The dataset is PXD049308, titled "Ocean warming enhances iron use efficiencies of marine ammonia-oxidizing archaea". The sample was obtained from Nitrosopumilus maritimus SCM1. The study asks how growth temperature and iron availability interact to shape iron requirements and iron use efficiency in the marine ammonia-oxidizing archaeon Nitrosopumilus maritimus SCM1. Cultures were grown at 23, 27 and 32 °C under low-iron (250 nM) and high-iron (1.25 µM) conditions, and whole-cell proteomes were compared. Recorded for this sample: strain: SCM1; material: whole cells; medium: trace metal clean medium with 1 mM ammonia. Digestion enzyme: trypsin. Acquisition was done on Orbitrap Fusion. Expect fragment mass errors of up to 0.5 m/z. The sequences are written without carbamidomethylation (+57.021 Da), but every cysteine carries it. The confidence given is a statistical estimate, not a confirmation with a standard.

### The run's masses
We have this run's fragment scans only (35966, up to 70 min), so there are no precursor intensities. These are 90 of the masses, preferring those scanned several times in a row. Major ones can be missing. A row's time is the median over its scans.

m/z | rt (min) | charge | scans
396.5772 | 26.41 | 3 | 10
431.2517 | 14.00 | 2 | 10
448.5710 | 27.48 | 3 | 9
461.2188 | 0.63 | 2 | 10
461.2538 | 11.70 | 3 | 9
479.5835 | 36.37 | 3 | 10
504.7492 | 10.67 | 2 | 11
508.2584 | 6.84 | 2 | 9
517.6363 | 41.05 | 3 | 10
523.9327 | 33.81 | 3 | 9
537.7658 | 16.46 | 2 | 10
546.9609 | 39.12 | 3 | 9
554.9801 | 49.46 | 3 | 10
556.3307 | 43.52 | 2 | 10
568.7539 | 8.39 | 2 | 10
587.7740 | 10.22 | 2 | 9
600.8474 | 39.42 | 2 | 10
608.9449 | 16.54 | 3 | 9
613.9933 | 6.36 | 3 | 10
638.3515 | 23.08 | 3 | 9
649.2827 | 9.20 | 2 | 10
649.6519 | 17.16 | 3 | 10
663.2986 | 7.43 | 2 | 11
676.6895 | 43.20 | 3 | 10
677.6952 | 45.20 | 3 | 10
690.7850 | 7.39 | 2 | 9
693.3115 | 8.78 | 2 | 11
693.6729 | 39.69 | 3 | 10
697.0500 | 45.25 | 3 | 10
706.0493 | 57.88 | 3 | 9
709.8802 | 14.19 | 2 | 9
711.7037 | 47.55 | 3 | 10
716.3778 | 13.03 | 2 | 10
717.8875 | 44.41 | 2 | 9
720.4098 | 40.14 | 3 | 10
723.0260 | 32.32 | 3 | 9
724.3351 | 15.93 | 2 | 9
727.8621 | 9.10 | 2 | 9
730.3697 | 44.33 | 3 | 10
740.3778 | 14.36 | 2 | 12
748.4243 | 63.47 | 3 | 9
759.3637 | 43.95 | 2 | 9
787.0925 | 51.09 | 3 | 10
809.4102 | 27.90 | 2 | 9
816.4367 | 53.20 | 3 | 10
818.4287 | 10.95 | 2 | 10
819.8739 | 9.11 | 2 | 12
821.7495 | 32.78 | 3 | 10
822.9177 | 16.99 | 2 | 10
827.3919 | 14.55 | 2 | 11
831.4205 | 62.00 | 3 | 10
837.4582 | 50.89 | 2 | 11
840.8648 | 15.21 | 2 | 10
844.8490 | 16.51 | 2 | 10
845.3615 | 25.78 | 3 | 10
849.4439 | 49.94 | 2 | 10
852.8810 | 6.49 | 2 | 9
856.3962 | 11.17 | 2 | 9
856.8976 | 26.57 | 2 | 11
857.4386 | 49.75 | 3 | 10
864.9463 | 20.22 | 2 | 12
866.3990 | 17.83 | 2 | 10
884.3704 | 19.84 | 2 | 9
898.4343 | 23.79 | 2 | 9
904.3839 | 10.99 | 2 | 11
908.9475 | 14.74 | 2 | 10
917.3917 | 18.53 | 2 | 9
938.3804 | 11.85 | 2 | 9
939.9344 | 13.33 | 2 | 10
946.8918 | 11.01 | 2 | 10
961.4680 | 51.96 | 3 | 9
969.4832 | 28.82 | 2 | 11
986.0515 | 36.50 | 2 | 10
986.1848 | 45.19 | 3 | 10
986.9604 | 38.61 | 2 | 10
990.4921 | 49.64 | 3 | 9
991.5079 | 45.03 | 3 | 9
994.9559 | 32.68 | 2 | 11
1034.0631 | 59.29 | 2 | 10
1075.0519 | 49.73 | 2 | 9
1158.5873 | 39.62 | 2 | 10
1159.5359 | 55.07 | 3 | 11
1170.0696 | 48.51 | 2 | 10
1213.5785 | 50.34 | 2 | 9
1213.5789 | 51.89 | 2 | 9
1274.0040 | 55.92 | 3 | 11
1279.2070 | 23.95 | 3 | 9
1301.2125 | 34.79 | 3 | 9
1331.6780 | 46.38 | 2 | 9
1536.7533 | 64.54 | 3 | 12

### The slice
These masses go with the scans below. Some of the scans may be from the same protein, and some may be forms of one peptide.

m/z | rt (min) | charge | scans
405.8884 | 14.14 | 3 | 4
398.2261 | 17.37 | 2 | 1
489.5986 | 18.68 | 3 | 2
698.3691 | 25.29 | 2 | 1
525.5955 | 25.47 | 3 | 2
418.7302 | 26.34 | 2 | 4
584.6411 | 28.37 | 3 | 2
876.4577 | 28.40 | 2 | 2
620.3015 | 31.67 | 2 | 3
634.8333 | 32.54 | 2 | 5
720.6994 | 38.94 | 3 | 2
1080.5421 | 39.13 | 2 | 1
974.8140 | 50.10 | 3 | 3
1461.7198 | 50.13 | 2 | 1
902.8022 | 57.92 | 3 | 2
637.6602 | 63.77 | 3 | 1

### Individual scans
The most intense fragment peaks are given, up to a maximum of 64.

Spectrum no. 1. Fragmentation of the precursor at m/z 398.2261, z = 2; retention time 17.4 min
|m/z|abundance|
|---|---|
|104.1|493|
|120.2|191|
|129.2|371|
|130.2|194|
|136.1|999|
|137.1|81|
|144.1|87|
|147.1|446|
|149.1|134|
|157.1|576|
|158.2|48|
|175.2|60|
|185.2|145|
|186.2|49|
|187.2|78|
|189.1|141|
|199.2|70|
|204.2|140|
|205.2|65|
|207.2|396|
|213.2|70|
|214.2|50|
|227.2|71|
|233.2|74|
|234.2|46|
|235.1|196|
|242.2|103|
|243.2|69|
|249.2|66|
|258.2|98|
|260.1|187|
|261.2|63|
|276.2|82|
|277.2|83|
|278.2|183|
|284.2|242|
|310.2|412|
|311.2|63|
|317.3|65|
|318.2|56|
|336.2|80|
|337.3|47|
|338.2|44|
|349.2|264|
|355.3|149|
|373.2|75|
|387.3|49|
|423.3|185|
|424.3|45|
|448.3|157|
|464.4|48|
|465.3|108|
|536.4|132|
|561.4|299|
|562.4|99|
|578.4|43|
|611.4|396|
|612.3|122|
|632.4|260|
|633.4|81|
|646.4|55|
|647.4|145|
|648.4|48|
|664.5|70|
Top hit: YALVAMK
Est. probability: 99%
Lower-ranked matches: none close
What each peak is:
  104.1 immonium M
  147.1 y1
  207.2 a2
  129.2 y1-H2O
  561.4 y5
  349.2 y3
  632.4 y6
  235.1 b2
  260.1 y2-H2O
  278.2 y2
  448.3 y4
  562.4 y5 13C
  633.4 y6 13C

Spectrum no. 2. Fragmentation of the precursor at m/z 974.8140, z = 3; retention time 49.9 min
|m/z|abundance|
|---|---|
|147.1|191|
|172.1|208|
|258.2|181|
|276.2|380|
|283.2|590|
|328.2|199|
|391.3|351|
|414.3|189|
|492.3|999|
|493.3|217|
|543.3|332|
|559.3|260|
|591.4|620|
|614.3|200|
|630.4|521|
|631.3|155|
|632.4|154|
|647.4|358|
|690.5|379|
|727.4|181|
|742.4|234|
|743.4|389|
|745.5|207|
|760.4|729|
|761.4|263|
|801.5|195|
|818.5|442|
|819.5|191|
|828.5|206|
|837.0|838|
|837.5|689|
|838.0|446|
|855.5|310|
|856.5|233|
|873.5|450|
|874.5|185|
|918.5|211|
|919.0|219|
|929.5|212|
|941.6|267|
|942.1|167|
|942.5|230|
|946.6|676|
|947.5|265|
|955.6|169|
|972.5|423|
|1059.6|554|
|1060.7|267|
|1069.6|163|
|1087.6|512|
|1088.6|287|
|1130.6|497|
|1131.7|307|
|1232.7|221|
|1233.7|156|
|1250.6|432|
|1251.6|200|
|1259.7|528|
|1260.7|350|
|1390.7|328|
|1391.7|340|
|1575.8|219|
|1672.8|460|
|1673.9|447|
Top hit: QAFGGDAILVDYPGQMEALQQVVTDEK
Est. probability: 99%
Lower-ranked matches: none close
What each peak is:
  492.3 y4
  837.0 y15++
  760.4 b8
  946.6 y8
  591.4 y5
  1059.6 y9
  1259.7 y11
  630.4 y11++ or b7-NH3
  1087.6 b11
  1130.6 y10
  1672.8 y15
  873.5 b9
  1673.9 y15 13C
  818.5 y7
  1250.6 b12
  972.5 b10
  743.4 b8-NH3
  276.2 y2
  690.5 y6
  647.4 b7
  391.3 y3
  1260.7 y11 13C
  1391.7 y12 13C
  1390.7 y12
  855.5 b9-H2O
  1131.7 y10 13C
  1088.6 b11 13C
  1060.7 y9 13C
  947.5 y8 13C
  761.4 b8 13C
  559.3 b6-NH3
  742.4 b8-H2O
  1232.7 b12-H2O
  1575.8 y14
  493.3 y4 13C
  929.5 y8-NH3
  918.5 y16++
  172.1 a2
  1251.6 b12 13C
  801.5 y7-NH3
  819.5 y7 13C
  147.1 y1
  874.5 b9 13C
  258.2 y2-H2O
  955.6 b10-NH3
  1069.6 b11-H2O
  1233.7 b12-H2O 13C

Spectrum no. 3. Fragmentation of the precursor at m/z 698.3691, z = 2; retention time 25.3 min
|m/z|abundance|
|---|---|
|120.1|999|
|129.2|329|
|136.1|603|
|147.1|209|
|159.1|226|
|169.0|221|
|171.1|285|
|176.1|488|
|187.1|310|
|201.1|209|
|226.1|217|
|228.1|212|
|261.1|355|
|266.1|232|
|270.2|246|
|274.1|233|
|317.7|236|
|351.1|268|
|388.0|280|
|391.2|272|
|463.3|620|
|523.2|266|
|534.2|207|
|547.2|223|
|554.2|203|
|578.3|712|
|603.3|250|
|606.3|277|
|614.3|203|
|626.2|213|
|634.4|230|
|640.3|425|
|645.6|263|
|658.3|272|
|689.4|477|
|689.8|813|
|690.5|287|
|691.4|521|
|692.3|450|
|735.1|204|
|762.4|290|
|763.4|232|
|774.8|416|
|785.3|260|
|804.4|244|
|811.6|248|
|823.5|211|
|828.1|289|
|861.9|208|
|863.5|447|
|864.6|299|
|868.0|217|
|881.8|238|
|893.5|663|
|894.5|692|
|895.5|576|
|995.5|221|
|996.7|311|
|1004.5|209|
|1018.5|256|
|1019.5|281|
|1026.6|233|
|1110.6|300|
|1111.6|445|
Top hit: KPNYTFVEELR
Est. probability: 90%
Lower-ranked matches: none close
What each peak is:
  120.1 immonium F
  893.5 y7
  136.1 immonium Y
  689.4 prec-H2O++
  270.2 y2-H2O
  634.4 y10++
  226.1 b2

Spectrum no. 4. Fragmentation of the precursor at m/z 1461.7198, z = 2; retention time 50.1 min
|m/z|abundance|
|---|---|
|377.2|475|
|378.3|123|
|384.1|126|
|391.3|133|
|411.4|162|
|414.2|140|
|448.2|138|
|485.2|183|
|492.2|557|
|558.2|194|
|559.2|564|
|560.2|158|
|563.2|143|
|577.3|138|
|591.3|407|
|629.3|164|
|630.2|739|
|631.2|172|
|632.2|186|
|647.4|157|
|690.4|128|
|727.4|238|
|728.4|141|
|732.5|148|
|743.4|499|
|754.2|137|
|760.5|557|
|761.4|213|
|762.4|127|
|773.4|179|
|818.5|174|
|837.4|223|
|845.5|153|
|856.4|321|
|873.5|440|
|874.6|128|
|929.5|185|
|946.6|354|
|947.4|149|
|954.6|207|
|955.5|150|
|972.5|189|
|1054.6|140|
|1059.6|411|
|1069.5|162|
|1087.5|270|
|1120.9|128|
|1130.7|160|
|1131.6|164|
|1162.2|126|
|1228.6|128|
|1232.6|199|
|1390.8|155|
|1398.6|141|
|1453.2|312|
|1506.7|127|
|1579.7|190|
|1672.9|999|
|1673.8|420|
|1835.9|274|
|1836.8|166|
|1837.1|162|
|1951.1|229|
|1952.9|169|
The same neutral mass as scan 2, in a different charge state and at about the same time. Shared peaks include scan 2's y5, y6, y7, y8, y9, y10, y12 and y15.
Top hit: QAFGGDAILVDYPGQMEALQQVVTDEK
Est. probability: 99%
Lower-ranked matches: none close
What each peak is:
  1672.9 y15
  630.2 b7-NH3
  559.2 b6-NH3
  492.2 y4
  760.5 b8
  743.4 b8-NH3
  873.5 b9
  1673.8 y15 13C
  1059.6 y9
  591.3 y5
  946.6 y8
  856.4 b9-NH3
  1453.2 prec-H2O++
  1835.9 y16
  1087.5 b11
  1951.1 y17
  761.4 b8 13C
  954.6 b10-H2O
  1232.6 b12-H2O
  558.2 b6-H2O
  972.5 b10
  929.5 y8-NH3
  818.5 y7
  631.2 b7-NH3 13C
  1836.8 y16 13C
  629.3 b7-H2O
  1069.5 b11-H2O
  1130.7 y10
  560.2 b6-NH3 13C
  647.4 b7
  1390.8 y12
  845.5 a9
  732.5 a8
  391.3 y3
  874.6 b9 13C
  690.4 y6

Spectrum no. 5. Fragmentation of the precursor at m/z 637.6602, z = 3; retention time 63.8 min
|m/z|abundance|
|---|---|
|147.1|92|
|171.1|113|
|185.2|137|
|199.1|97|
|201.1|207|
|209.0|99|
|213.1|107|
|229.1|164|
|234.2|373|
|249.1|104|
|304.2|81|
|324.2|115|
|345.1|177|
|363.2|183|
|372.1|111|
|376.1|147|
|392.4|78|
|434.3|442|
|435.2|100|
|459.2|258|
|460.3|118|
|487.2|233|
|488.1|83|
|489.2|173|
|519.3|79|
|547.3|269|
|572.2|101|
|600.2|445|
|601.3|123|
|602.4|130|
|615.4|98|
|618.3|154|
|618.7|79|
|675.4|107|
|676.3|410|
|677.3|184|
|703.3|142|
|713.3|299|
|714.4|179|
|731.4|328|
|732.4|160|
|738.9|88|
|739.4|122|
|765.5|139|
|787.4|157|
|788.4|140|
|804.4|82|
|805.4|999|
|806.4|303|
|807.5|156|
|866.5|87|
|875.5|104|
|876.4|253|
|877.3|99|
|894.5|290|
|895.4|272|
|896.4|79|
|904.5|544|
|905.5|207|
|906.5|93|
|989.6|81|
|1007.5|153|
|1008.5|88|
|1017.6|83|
Top hit: EPDYLLYLVEELAESK
Est. probability: 99%
Lower-ranked matches: none close
What each peak is:
  805.4 y7
  904.5 y8
  600.2 b5-H2O
  434.3 y4
  676.3 y6
  234.2 y2
  731.4 b6
  806.4 y7 13C
  894.5 b7
  547.3 y5
  905.5 y8 13C
  677.3 y6 13C
  363.2 y3
  732.4 b6 13C
  787.4 y7-H2O
  618.3 b5
  1007.5 b8
  601.3 b5-H2O 13C
  739.4 b12++
  435.2 y4 13C
  199.1 a2
  147.1 y1
  1008.5 b8 13C
  866.5 a7
  1017.6 y9
  989.6 b8-H2O
  618.7 b10++

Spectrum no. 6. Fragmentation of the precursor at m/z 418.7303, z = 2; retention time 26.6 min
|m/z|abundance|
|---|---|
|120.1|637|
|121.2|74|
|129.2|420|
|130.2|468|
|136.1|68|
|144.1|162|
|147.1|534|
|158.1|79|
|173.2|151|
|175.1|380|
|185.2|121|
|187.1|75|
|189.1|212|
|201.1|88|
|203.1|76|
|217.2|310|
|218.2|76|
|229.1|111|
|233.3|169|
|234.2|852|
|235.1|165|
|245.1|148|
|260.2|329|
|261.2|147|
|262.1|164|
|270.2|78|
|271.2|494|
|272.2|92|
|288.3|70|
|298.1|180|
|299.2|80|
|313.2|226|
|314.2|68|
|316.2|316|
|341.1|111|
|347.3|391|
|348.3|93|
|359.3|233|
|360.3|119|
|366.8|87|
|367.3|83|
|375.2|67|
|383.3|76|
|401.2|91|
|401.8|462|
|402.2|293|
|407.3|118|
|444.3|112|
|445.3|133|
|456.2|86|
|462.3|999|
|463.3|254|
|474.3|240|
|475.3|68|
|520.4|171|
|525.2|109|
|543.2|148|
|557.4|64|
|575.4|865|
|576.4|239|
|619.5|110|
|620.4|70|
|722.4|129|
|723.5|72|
Top hit: NFLDSIK
Est. probability: 99%
Lower-ranked matches: none close
What each peak is:
  462.3 y4
  575.4 y5
  234.2 a2
  120.1 immonium F
  147.1 y1
  130.2 y1-NH3
  129.2 y1-H2O
  347.3 y3 or a3
  260.2 y2
  463.3 y4 13C
  576.4 y5 13C
  262.1 b2
  245.1 b2-NH3
  445.3 y4-NH3
  722.4 y6
  444.3 y4-H2O
  723.5 y6 13C
  288.3 y5++
  375.2 b3
  557.4 y5-H2O

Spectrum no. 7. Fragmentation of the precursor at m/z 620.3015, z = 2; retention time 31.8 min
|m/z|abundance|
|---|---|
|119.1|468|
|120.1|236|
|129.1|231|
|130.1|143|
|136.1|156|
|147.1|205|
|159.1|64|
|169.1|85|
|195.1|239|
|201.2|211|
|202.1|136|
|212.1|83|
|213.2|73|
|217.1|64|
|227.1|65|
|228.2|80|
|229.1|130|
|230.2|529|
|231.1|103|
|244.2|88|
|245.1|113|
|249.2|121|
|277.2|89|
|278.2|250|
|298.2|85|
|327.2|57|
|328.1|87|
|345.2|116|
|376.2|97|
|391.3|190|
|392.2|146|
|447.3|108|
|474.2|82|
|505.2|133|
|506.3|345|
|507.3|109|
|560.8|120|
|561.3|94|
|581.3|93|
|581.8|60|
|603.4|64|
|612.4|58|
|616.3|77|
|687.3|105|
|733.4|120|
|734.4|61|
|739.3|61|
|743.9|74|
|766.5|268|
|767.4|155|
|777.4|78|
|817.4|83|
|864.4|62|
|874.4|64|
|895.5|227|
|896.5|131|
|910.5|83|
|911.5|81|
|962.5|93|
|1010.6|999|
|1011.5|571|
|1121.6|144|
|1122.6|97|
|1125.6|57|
Top hit: TQDEFIDIMK
Est. probability: 99%
Lower-ranked matches: none close
What each peak is:
  1010.6 y8
  1011.5 y8 13C
  230.2 b2
  506.3 y4
  766.5 y6
  278.2 y2
  120.1 immonium F
  129.1 y1-H2O
  895.5 y7
  147.1 y1
  391.3 y3
  767.4 y6 13C
  1121.6 y9-NH3
  896.5 y7 13C
  345.2 b3
  507.3 y4 13C
  1122.6 y9-NH3 13C
  962.5 b8
  328.1 b3-NH3
  212.1 b2-H2O
  474.2 b4
  603.4 b5-H2O
  734.4 b6
  327.2 b3-H2O

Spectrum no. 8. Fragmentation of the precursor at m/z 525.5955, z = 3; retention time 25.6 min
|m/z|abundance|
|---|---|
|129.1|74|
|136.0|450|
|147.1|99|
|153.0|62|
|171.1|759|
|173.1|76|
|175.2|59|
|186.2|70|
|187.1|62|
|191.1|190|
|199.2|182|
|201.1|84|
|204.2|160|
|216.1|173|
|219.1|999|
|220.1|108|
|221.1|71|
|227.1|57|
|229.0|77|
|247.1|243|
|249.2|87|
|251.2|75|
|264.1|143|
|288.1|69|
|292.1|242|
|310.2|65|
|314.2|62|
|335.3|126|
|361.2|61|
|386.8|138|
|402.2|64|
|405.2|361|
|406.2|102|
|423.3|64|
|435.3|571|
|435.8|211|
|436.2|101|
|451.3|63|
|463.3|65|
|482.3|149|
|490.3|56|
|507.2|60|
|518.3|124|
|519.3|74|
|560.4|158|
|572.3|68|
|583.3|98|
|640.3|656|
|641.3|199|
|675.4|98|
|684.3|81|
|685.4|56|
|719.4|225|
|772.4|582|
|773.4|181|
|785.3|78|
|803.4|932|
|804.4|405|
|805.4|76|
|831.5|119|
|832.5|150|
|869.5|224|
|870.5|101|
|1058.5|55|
Top hit: CMIISTPPDLHYK
Est. probability: 99%
Lower-ranked matches: none close
What each peak is:
  803.4 b7
  772.4 y6
  435.3 y7++
  136.0 immonium Y
  804.4 b7 13C
  405.2 b3
  292.1 b2
  869.5 y7
  773.4 y6 13C
  560.4 y4
  264.1 a2
  386.8 y6++
  518.3 b4
  406.2 b3 13C
  870.5 y7 13C
  147.1 y1
  675.4 y5
  785.3 b7-H2O
  129.1 y1-H2O
  310.2 y2
  402.2 b7++
  490.3 a4

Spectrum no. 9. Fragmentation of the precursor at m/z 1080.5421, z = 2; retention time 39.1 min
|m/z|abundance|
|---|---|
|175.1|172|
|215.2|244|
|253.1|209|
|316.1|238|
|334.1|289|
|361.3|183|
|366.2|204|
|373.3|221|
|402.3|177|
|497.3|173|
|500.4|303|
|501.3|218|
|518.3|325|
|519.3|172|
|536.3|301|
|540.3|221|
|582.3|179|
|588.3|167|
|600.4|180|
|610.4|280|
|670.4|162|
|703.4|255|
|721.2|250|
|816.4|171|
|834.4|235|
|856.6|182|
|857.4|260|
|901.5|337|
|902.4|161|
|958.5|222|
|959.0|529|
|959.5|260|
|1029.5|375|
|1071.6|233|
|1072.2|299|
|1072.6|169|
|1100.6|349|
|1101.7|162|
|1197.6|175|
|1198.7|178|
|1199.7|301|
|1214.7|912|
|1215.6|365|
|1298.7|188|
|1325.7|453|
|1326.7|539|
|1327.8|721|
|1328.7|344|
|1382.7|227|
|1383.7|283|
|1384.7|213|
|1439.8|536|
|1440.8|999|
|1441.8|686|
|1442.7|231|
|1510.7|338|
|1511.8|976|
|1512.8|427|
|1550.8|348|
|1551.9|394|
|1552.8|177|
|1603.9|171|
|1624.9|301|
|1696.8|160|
Top hit: YSTLAIAGGPGWESSGTYTIK isolated at M+1
Est. probability: 90%
Lower-ranked matches: none close
What each peak is:
  1439.8 y14
  1325.7 y12
  1510.7 y15
  518.3 b5-H2O
  536.3 b5
  334.1 b3-H2O
  834.4 b9
  1382.7 y13
  361.3 y3
  856.6 y8
  816.4 b9-H2O

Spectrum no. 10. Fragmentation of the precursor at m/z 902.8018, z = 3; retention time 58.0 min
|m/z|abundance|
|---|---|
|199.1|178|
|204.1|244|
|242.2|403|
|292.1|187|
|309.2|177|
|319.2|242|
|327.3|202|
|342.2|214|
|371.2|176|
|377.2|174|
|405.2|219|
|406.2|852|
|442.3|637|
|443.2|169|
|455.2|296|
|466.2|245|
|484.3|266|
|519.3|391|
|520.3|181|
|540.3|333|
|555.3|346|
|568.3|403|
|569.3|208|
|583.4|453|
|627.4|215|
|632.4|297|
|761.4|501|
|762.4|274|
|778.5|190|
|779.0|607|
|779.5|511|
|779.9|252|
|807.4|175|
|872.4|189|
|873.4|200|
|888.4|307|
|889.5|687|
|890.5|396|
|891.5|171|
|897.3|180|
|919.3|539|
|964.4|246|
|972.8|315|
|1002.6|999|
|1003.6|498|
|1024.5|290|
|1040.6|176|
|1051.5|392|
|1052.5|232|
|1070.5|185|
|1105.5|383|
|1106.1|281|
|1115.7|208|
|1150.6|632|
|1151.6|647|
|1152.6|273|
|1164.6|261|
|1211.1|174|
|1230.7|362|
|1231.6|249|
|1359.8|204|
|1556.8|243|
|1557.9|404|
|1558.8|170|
Top hit: IGAYYPIGSEVPTQDIIQELLSDGK
Est. probability: 99%
Lower-ranked matches: none close
What each peak is:
  1002.6 y9
  406.2 y4
  889.5 y8
  1150.6 b11
  779.0 y14++
  761.4 y7
  1003.6 y9 13C
  242.2 b3
  568.3 b5
  890.5 y8 13C
  1051.5 b10
  519.3 y5
  1230.7 y11
  540.3 a5
  632.4 y6
  762.4 y7 13C
  1231.6 y11 13C
  204.1 y2
  1556.8 y14
  319.2 y3
  1052.5 b10 13C
  405.2 b4
  1115.7 y10
  778.5 b7
  872.4 y8-NH3
  1070.5 y20++
  520.3 y5 13C
  377.2 a4

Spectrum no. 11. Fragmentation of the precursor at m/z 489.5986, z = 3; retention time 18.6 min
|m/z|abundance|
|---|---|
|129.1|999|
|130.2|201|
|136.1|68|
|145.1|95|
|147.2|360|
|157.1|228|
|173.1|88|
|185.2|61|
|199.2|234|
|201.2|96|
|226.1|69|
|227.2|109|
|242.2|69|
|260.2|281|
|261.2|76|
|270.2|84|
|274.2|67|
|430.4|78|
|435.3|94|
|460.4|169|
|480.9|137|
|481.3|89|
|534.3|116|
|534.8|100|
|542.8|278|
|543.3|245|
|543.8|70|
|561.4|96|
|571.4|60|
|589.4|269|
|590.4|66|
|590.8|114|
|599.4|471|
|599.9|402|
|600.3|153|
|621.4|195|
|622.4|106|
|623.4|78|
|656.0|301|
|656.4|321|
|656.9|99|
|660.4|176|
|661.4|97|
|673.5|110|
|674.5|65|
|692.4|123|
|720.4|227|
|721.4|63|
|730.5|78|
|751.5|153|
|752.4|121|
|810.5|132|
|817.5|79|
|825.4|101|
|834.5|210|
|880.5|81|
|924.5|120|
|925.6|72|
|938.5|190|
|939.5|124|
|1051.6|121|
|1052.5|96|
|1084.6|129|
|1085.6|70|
Top hit: GVILCNHNEGILK
Est. probability: 99%
Lower-ranked matches: none close
What each peak is:
  129.1 a2 or y1-H2O
  599.4 y10++
  147.2 y1
  656.0 y11++
  260.2 y2
  542.8 y9++
  543.3 b5
  157.1 b2
  810.5 y7
  1084.6 y9
  924.5 y8
  673.5 y6
  270.2 b3
  430.4 y4
  925.6 y8 13C
  1085.6 y9 13C

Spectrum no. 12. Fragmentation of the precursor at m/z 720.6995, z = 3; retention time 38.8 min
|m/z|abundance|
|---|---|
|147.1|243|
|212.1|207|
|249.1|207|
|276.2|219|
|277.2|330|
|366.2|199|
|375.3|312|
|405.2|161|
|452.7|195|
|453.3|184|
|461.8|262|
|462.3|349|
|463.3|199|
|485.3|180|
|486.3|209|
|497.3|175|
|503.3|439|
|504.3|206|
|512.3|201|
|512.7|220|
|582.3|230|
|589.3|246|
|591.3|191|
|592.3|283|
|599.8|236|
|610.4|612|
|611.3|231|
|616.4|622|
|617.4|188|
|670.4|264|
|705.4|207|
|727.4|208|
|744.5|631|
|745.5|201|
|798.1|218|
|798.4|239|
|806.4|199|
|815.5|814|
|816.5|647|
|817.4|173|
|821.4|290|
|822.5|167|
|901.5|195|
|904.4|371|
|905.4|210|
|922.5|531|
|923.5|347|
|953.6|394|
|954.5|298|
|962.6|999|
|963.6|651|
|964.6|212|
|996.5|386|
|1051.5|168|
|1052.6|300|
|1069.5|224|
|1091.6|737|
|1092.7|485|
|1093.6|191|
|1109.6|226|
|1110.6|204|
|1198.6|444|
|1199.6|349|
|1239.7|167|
Top hit: FPHDIPNTFEFAQIQVEK
Est. probability: 99%
Lower-ranked matches: none close
What each peak is:
  962.6 y8
  815.5 y7
  1091.6 y9
  963.6 y8 13C
  744.5 y6
  616.4 y5
  610.4 b5
  922.5 b8
  1092.7 y9 13C
  1198.6 b10
  503.3 y4
  904.4 b8-H2O
  1199.6 b10 13C
  923.5 b8 13C
  375.3 y3
  821.4 b7
  592.3 b5-H2O
  670.4 y11++
  461.8 b8++
  147.1 y1
  599.8 b10++
  611.3 b5 13C
  1069.5 b9
  276.2 y2
  486.3 y4-NH3
  727.4 y12++ or y6-NH3
  249.1 b4++
  745.5 y6 13C
  617.4 y5 13C
  485.3 y4-H2O
  497.3 b4
  822.5 b7 13C

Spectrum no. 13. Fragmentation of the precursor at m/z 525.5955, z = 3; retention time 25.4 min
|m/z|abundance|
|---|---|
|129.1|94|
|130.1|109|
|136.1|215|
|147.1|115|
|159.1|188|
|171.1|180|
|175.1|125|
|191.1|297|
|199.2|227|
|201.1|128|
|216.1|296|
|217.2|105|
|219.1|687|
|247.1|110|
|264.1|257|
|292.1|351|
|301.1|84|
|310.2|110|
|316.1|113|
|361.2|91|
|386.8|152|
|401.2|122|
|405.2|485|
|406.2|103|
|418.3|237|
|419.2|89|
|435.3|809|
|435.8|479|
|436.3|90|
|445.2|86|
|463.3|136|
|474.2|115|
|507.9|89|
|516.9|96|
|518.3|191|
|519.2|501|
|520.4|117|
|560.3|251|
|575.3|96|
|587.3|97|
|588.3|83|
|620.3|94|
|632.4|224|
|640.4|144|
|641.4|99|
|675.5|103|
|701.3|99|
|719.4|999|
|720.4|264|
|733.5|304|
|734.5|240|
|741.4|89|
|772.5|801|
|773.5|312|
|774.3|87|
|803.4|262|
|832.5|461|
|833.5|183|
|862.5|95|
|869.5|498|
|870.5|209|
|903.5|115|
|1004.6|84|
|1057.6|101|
The same precursor as scan 8 and at about the same time. The peaks in common include scan 8's y1, y2, y4, y5, y6, y6++, y7 and y7++.
Top hit: CMIISTPPDLHYK
Est. probability: 99%
Lower-ranked matches: none close
What each peak is:
  435.3 y7++
  772.5 y6
  869.5 y7
  405.2 b3
  292.1 b2
  773.5 y6 13C
  803.4 b7
  264.1 a2
  560.3 y4
  136.1 immonium Y
  870.5 y7 13C
  518.3 b4
  386.8 y6++
  147.1 y1
  310.2 y2
  130.1 y1-NH3
  675.5 y5
  406.2 b3 13C
  1057.6 y9
  587.3 b5-H2O

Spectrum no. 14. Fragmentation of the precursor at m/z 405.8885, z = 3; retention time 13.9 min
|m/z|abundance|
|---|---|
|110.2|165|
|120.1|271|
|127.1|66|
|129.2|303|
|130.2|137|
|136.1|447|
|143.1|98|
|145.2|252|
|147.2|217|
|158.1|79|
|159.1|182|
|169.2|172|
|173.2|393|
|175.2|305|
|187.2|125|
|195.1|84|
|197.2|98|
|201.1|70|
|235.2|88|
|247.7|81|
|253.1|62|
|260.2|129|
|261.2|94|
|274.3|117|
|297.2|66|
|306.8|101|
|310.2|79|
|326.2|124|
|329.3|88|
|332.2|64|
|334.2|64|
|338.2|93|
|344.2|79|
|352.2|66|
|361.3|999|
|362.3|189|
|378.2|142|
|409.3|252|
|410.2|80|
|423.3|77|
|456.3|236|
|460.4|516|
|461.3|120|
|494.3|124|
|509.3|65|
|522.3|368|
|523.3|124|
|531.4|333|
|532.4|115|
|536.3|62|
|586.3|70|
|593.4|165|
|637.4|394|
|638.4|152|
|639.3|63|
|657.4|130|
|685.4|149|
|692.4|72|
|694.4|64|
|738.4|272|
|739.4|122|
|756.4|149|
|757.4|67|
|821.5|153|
Top hit: VDHGIYAVSVR
Est. probability: 99%
Lower-ranked matches: none close
What each peak is:
  361.3 y3
  460.4 y4
  136.1 immonium Y
  522.3 b5
  531.4 y5
  175.2 y1
  738.4 b7-H2O
  409.3 b4
  362.3 y3 13C
  110.2 immonium H
  685.4 b6
  756.4 b7
  187.2 a2
  523.3 b5 13C
  739.4 b7-H2O 13C
  461.3 y4 13C
  274.3 y2
  532.4 y5 13C
  197.2 b2-H2O
  410.2 b4 13C
  158.1 y1-NH3
  344.2 y3-NH3
  757.4 b7 13C
  352.2 b3
  694.4 y6

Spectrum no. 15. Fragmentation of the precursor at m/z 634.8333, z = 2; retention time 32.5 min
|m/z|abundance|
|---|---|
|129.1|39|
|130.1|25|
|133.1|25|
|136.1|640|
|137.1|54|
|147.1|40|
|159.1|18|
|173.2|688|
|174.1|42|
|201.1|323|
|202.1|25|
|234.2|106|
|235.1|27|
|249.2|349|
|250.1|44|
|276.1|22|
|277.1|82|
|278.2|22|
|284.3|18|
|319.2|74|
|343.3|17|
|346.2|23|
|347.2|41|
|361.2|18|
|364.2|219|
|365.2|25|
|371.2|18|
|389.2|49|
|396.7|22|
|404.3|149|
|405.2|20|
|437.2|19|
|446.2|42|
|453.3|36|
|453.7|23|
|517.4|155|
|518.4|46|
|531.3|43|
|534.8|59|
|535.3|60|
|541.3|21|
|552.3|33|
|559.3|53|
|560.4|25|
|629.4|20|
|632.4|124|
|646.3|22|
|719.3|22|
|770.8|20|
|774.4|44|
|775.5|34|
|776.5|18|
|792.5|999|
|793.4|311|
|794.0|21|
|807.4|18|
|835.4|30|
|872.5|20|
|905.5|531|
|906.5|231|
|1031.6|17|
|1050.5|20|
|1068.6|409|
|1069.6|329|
Top hit: SLYICDLGLSK
Est. probability: 99%
Lower-ranked matches: none close
What each peak is:
  792.5 y7
  173.2 a2
  136.1 immonium Y
  905.5 y8
  1068.6 y9
  1069.6 y9 13C
  201.1 b2
  793.4 y7 13C
  906.5 y8 13C
  364.2 b3
  517.4 y5
  404.3 y4
  632.4 y6
  234.2 y2
  534.8 y9++
  518.4 y5 13C
  774.4 y7-H2O
  347.2 y3
  147.1 y1
  129.1 y1-H2O
  453.3 y8++
  365.2 b3 13C
  346.2 b3-H2O
  405.2 y4 13C
  1050.5 y9-H2O

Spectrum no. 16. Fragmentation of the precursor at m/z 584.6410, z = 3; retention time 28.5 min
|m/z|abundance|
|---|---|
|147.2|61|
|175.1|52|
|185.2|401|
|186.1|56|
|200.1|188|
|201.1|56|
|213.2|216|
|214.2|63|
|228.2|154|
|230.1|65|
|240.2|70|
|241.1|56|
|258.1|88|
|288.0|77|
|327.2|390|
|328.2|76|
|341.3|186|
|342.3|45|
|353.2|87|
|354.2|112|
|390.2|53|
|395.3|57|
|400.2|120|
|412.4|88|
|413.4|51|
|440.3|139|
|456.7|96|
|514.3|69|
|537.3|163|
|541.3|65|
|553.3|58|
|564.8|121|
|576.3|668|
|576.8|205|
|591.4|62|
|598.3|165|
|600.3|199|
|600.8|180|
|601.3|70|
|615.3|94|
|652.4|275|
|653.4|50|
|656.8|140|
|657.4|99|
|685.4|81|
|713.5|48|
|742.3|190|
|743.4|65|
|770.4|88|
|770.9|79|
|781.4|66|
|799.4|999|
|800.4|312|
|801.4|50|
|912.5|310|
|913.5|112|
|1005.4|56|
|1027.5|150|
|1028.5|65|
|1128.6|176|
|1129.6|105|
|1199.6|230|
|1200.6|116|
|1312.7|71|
Top hit: IVNLLATDLGGSGGGHDR
Est. probability: 99%
Lower-ranked matches: none close
What each peak is:
  799.4 y9
  185.2 a2
  327.2 b3
  800.4 y9 13C
  912.5 y10
  1199.6 y13
  213.2 b2
  600.3 y13++
  742.3 y8
  1128.6 y12
  598.3 y6
  1027.5 y11
  656.8 y14++
  440.3 b4
  564.8 y12++
  400.2 y9++
  1200.6 y13 13C
  913.5 y10 13C
  1129.6 y12 13C
  456.7 y10++
  770.4 y16++
  412.4 a4
  685.4 y7
  1312.7 y14
  781.4 y9-H2O
  541.3 y5
  743.4 y8 13C
  1028.5 y11 13C
  591.4 y13-H2O++
  553.3 b5
  175.1 y1
  713.5 y15++

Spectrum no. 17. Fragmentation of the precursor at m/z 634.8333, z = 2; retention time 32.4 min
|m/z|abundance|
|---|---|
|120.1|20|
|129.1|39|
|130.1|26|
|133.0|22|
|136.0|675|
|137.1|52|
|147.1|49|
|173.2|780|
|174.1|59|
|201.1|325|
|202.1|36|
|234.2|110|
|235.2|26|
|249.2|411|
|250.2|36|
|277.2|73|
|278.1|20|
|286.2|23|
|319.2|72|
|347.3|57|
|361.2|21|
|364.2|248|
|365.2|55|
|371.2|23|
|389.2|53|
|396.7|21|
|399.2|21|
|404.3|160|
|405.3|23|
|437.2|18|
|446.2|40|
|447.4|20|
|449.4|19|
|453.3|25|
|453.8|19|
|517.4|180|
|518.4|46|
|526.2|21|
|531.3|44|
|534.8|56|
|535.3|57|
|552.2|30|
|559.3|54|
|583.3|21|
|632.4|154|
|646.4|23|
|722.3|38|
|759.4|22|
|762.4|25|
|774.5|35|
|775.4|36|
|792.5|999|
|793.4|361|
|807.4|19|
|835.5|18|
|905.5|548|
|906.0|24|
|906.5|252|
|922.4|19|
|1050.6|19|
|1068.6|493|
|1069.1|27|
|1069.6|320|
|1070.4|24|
Same precursor as scan 15 and at about the same time. Shared peaks include scan 15's y4, y5, y6, y7, y8, y8++, y9 and y9++.
Top hit: SLYICDLGLSK
Est. probability: 99%
Lower-ranked matches: none close
What each peak is:
  792.5 y7
  173.2 a2
  136.0 immonium Y
  905.5 y8
  1068.6 y9
  793.4 y7 13C
  201.1 b2
  364.2 b3
  517.4 y5
  404.3 y4
  632.4 y6
  234.2 y2
  347.3 y3
  534.8 y9++
  365.2 b3 13C
  147.1 y1
  518.4 y5 13C
  129.1 y1-H2O
  775.4 y7-NH3
  774.5 y7-H2O
  453.3 y8++
  405.3 y4 13C
  396.7 y7++
  449.4 a4
  1050.6 y9-H2O
  922.4 b8

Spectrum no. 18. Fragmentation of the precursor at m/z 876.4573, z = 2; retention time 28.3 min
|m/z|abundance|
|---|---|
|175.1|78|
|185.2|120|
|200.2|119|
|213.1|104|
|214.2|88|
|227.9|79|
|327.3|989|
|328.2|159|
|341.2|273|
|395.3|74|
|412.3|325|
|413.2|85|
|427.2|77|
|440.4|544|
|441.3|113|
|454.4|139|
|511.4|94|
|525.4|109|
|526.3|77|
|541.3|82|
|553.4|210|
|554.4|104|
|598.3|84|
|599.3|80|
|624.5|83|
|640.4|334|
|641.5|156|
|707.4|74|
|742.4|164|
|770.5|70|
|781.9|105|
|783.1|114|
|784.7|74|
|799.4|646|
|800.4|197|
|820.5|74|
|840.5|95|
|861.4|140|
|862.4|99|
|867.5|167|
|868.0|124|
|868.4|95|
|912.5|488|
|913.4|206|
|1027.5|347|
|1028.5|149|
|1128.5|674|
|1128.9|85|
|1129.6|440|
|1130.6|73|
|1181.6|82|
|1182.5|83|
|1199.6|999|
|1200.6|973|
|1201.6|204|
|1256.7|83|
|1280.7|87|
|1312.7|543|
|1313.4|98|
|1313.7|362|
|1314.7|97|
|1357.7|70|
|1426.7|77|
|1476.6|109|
Same neutral mass as scan 16, in a different charge state and at about the same time. The peaks in common include scan 16's y8, y9, y10, y11, y12, y13, y14 and y16++.
Top hit: IVNLLATDLGGSGGGHDR
Est. probability: 99%
Lower-ranked matches: none close
What each peak is:
  1199.6 y13
  327.3 b3
  1128.5 y12
  799.4 y9
  440.4 b4
  1312.7 y14
  912.5 y10
  1027.5 y11
  553.4 b5
  913.4 y10 13C
  800.4 y9 13C
  867.5 prec-H2O++
  742.4 y8
  1028.5 y11 13C
  185.2 a2
  441.3 b4 13C
  525.4 a5
  213.1 b2
  840.5 b8
  598.3 y6
  624.5 b6
  1182.5 y13-NH3
  1181.6 y13-H2O
  541.3 y5
  175.1 y1
  427.2 y3
  707.4 b7-H2O
  770.5 y16++

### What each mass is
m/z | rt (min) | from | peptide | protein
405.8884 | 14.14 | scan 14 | VDHGIYAVSVR | Phosphoesterase DHHA1 (A9A4L6)
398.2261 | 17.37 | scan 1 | YALVAMK | Oxidoreductase domain protein (A9A1T0)
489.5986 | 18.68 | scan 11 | GVILCNHNEGILK | Oxidoreductase domain protein (A9A1T0)
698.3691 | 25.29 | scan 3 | KPNYTFVEELR | Oxidoreductase domain protein (A9A1T0)
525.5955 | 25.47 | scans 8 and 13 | CMIISTPPDLHYK | Oxidoreductase domain protein (A9A1T0)
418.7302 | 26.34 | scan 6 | NFLDSIK | Oxidoreductase domain protein (A9A1T0)
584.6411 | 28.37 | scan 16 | IVNLLATDLGGSGGGHDR | Phosphoesterase DHHA1 (A9A4L6)
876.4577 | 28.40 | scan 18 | IVNLLATDLGGSGGGHDR | Phosphoesterase DHHA1 (A9A4L6)
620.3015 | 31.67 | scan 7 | TQDEFIDIMK | Phosphoesterase DHHA1 (A9A4L6)
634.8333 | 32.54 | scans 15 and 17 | SLYICDLGLSK | Phosphoesterase DHHA1 (A9A4L6)
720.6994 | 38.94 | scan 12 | FPHDIPNTFEFAQIQVEK | Phosphoesterase DHHA1 (A9A4L6)
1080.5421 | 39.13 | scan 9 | YSTLAIAGGPGWESSGTYTIK isolated at M+1 | Uncharacterized protein (A9A4W4)
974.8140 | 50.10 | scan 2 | QAFGGDAILVDYPGQMEALQQVVTDEK | Phosphoesterase DHHA1 (A9A4L6)
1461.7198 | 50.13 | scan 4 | QAFGGDAILVDYPGQMEALQQVVTDEK | Phosphoesterase DHHA1 (A9A4L6)
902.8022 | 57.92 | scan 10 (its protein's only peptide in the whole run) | IGAYYPIGSEVPTQDIIQELLSDGK | 5-formyltetrahydrofolate cyclo-ligase (A9A4N6) (rests on one peptide)
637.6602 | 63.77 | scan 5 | EPDYLLYLVEELAESK | Phosphoesterase DHHA1 (A9A4L6)

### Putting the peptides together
- Scans 1, 3, 6, 8, 11 and 13: 5 peptides of Oxidoreductase domain protein (Nmar_0153, A9A1T0). These scans cover residues 62-81, 244-256, 293-299 and 303-313 of its 335 residues.
- Scans 2, 4, 5, 7, 12, 14, 15, 16, 17 and 18: 7 peptides of Phosphoesterase DHHA1 (Nmar_1098, A9A4L6). These scans cover residues 80-106, 109-119, 121-130, 234-267, 318-328 and 340-357 of its 380 residues.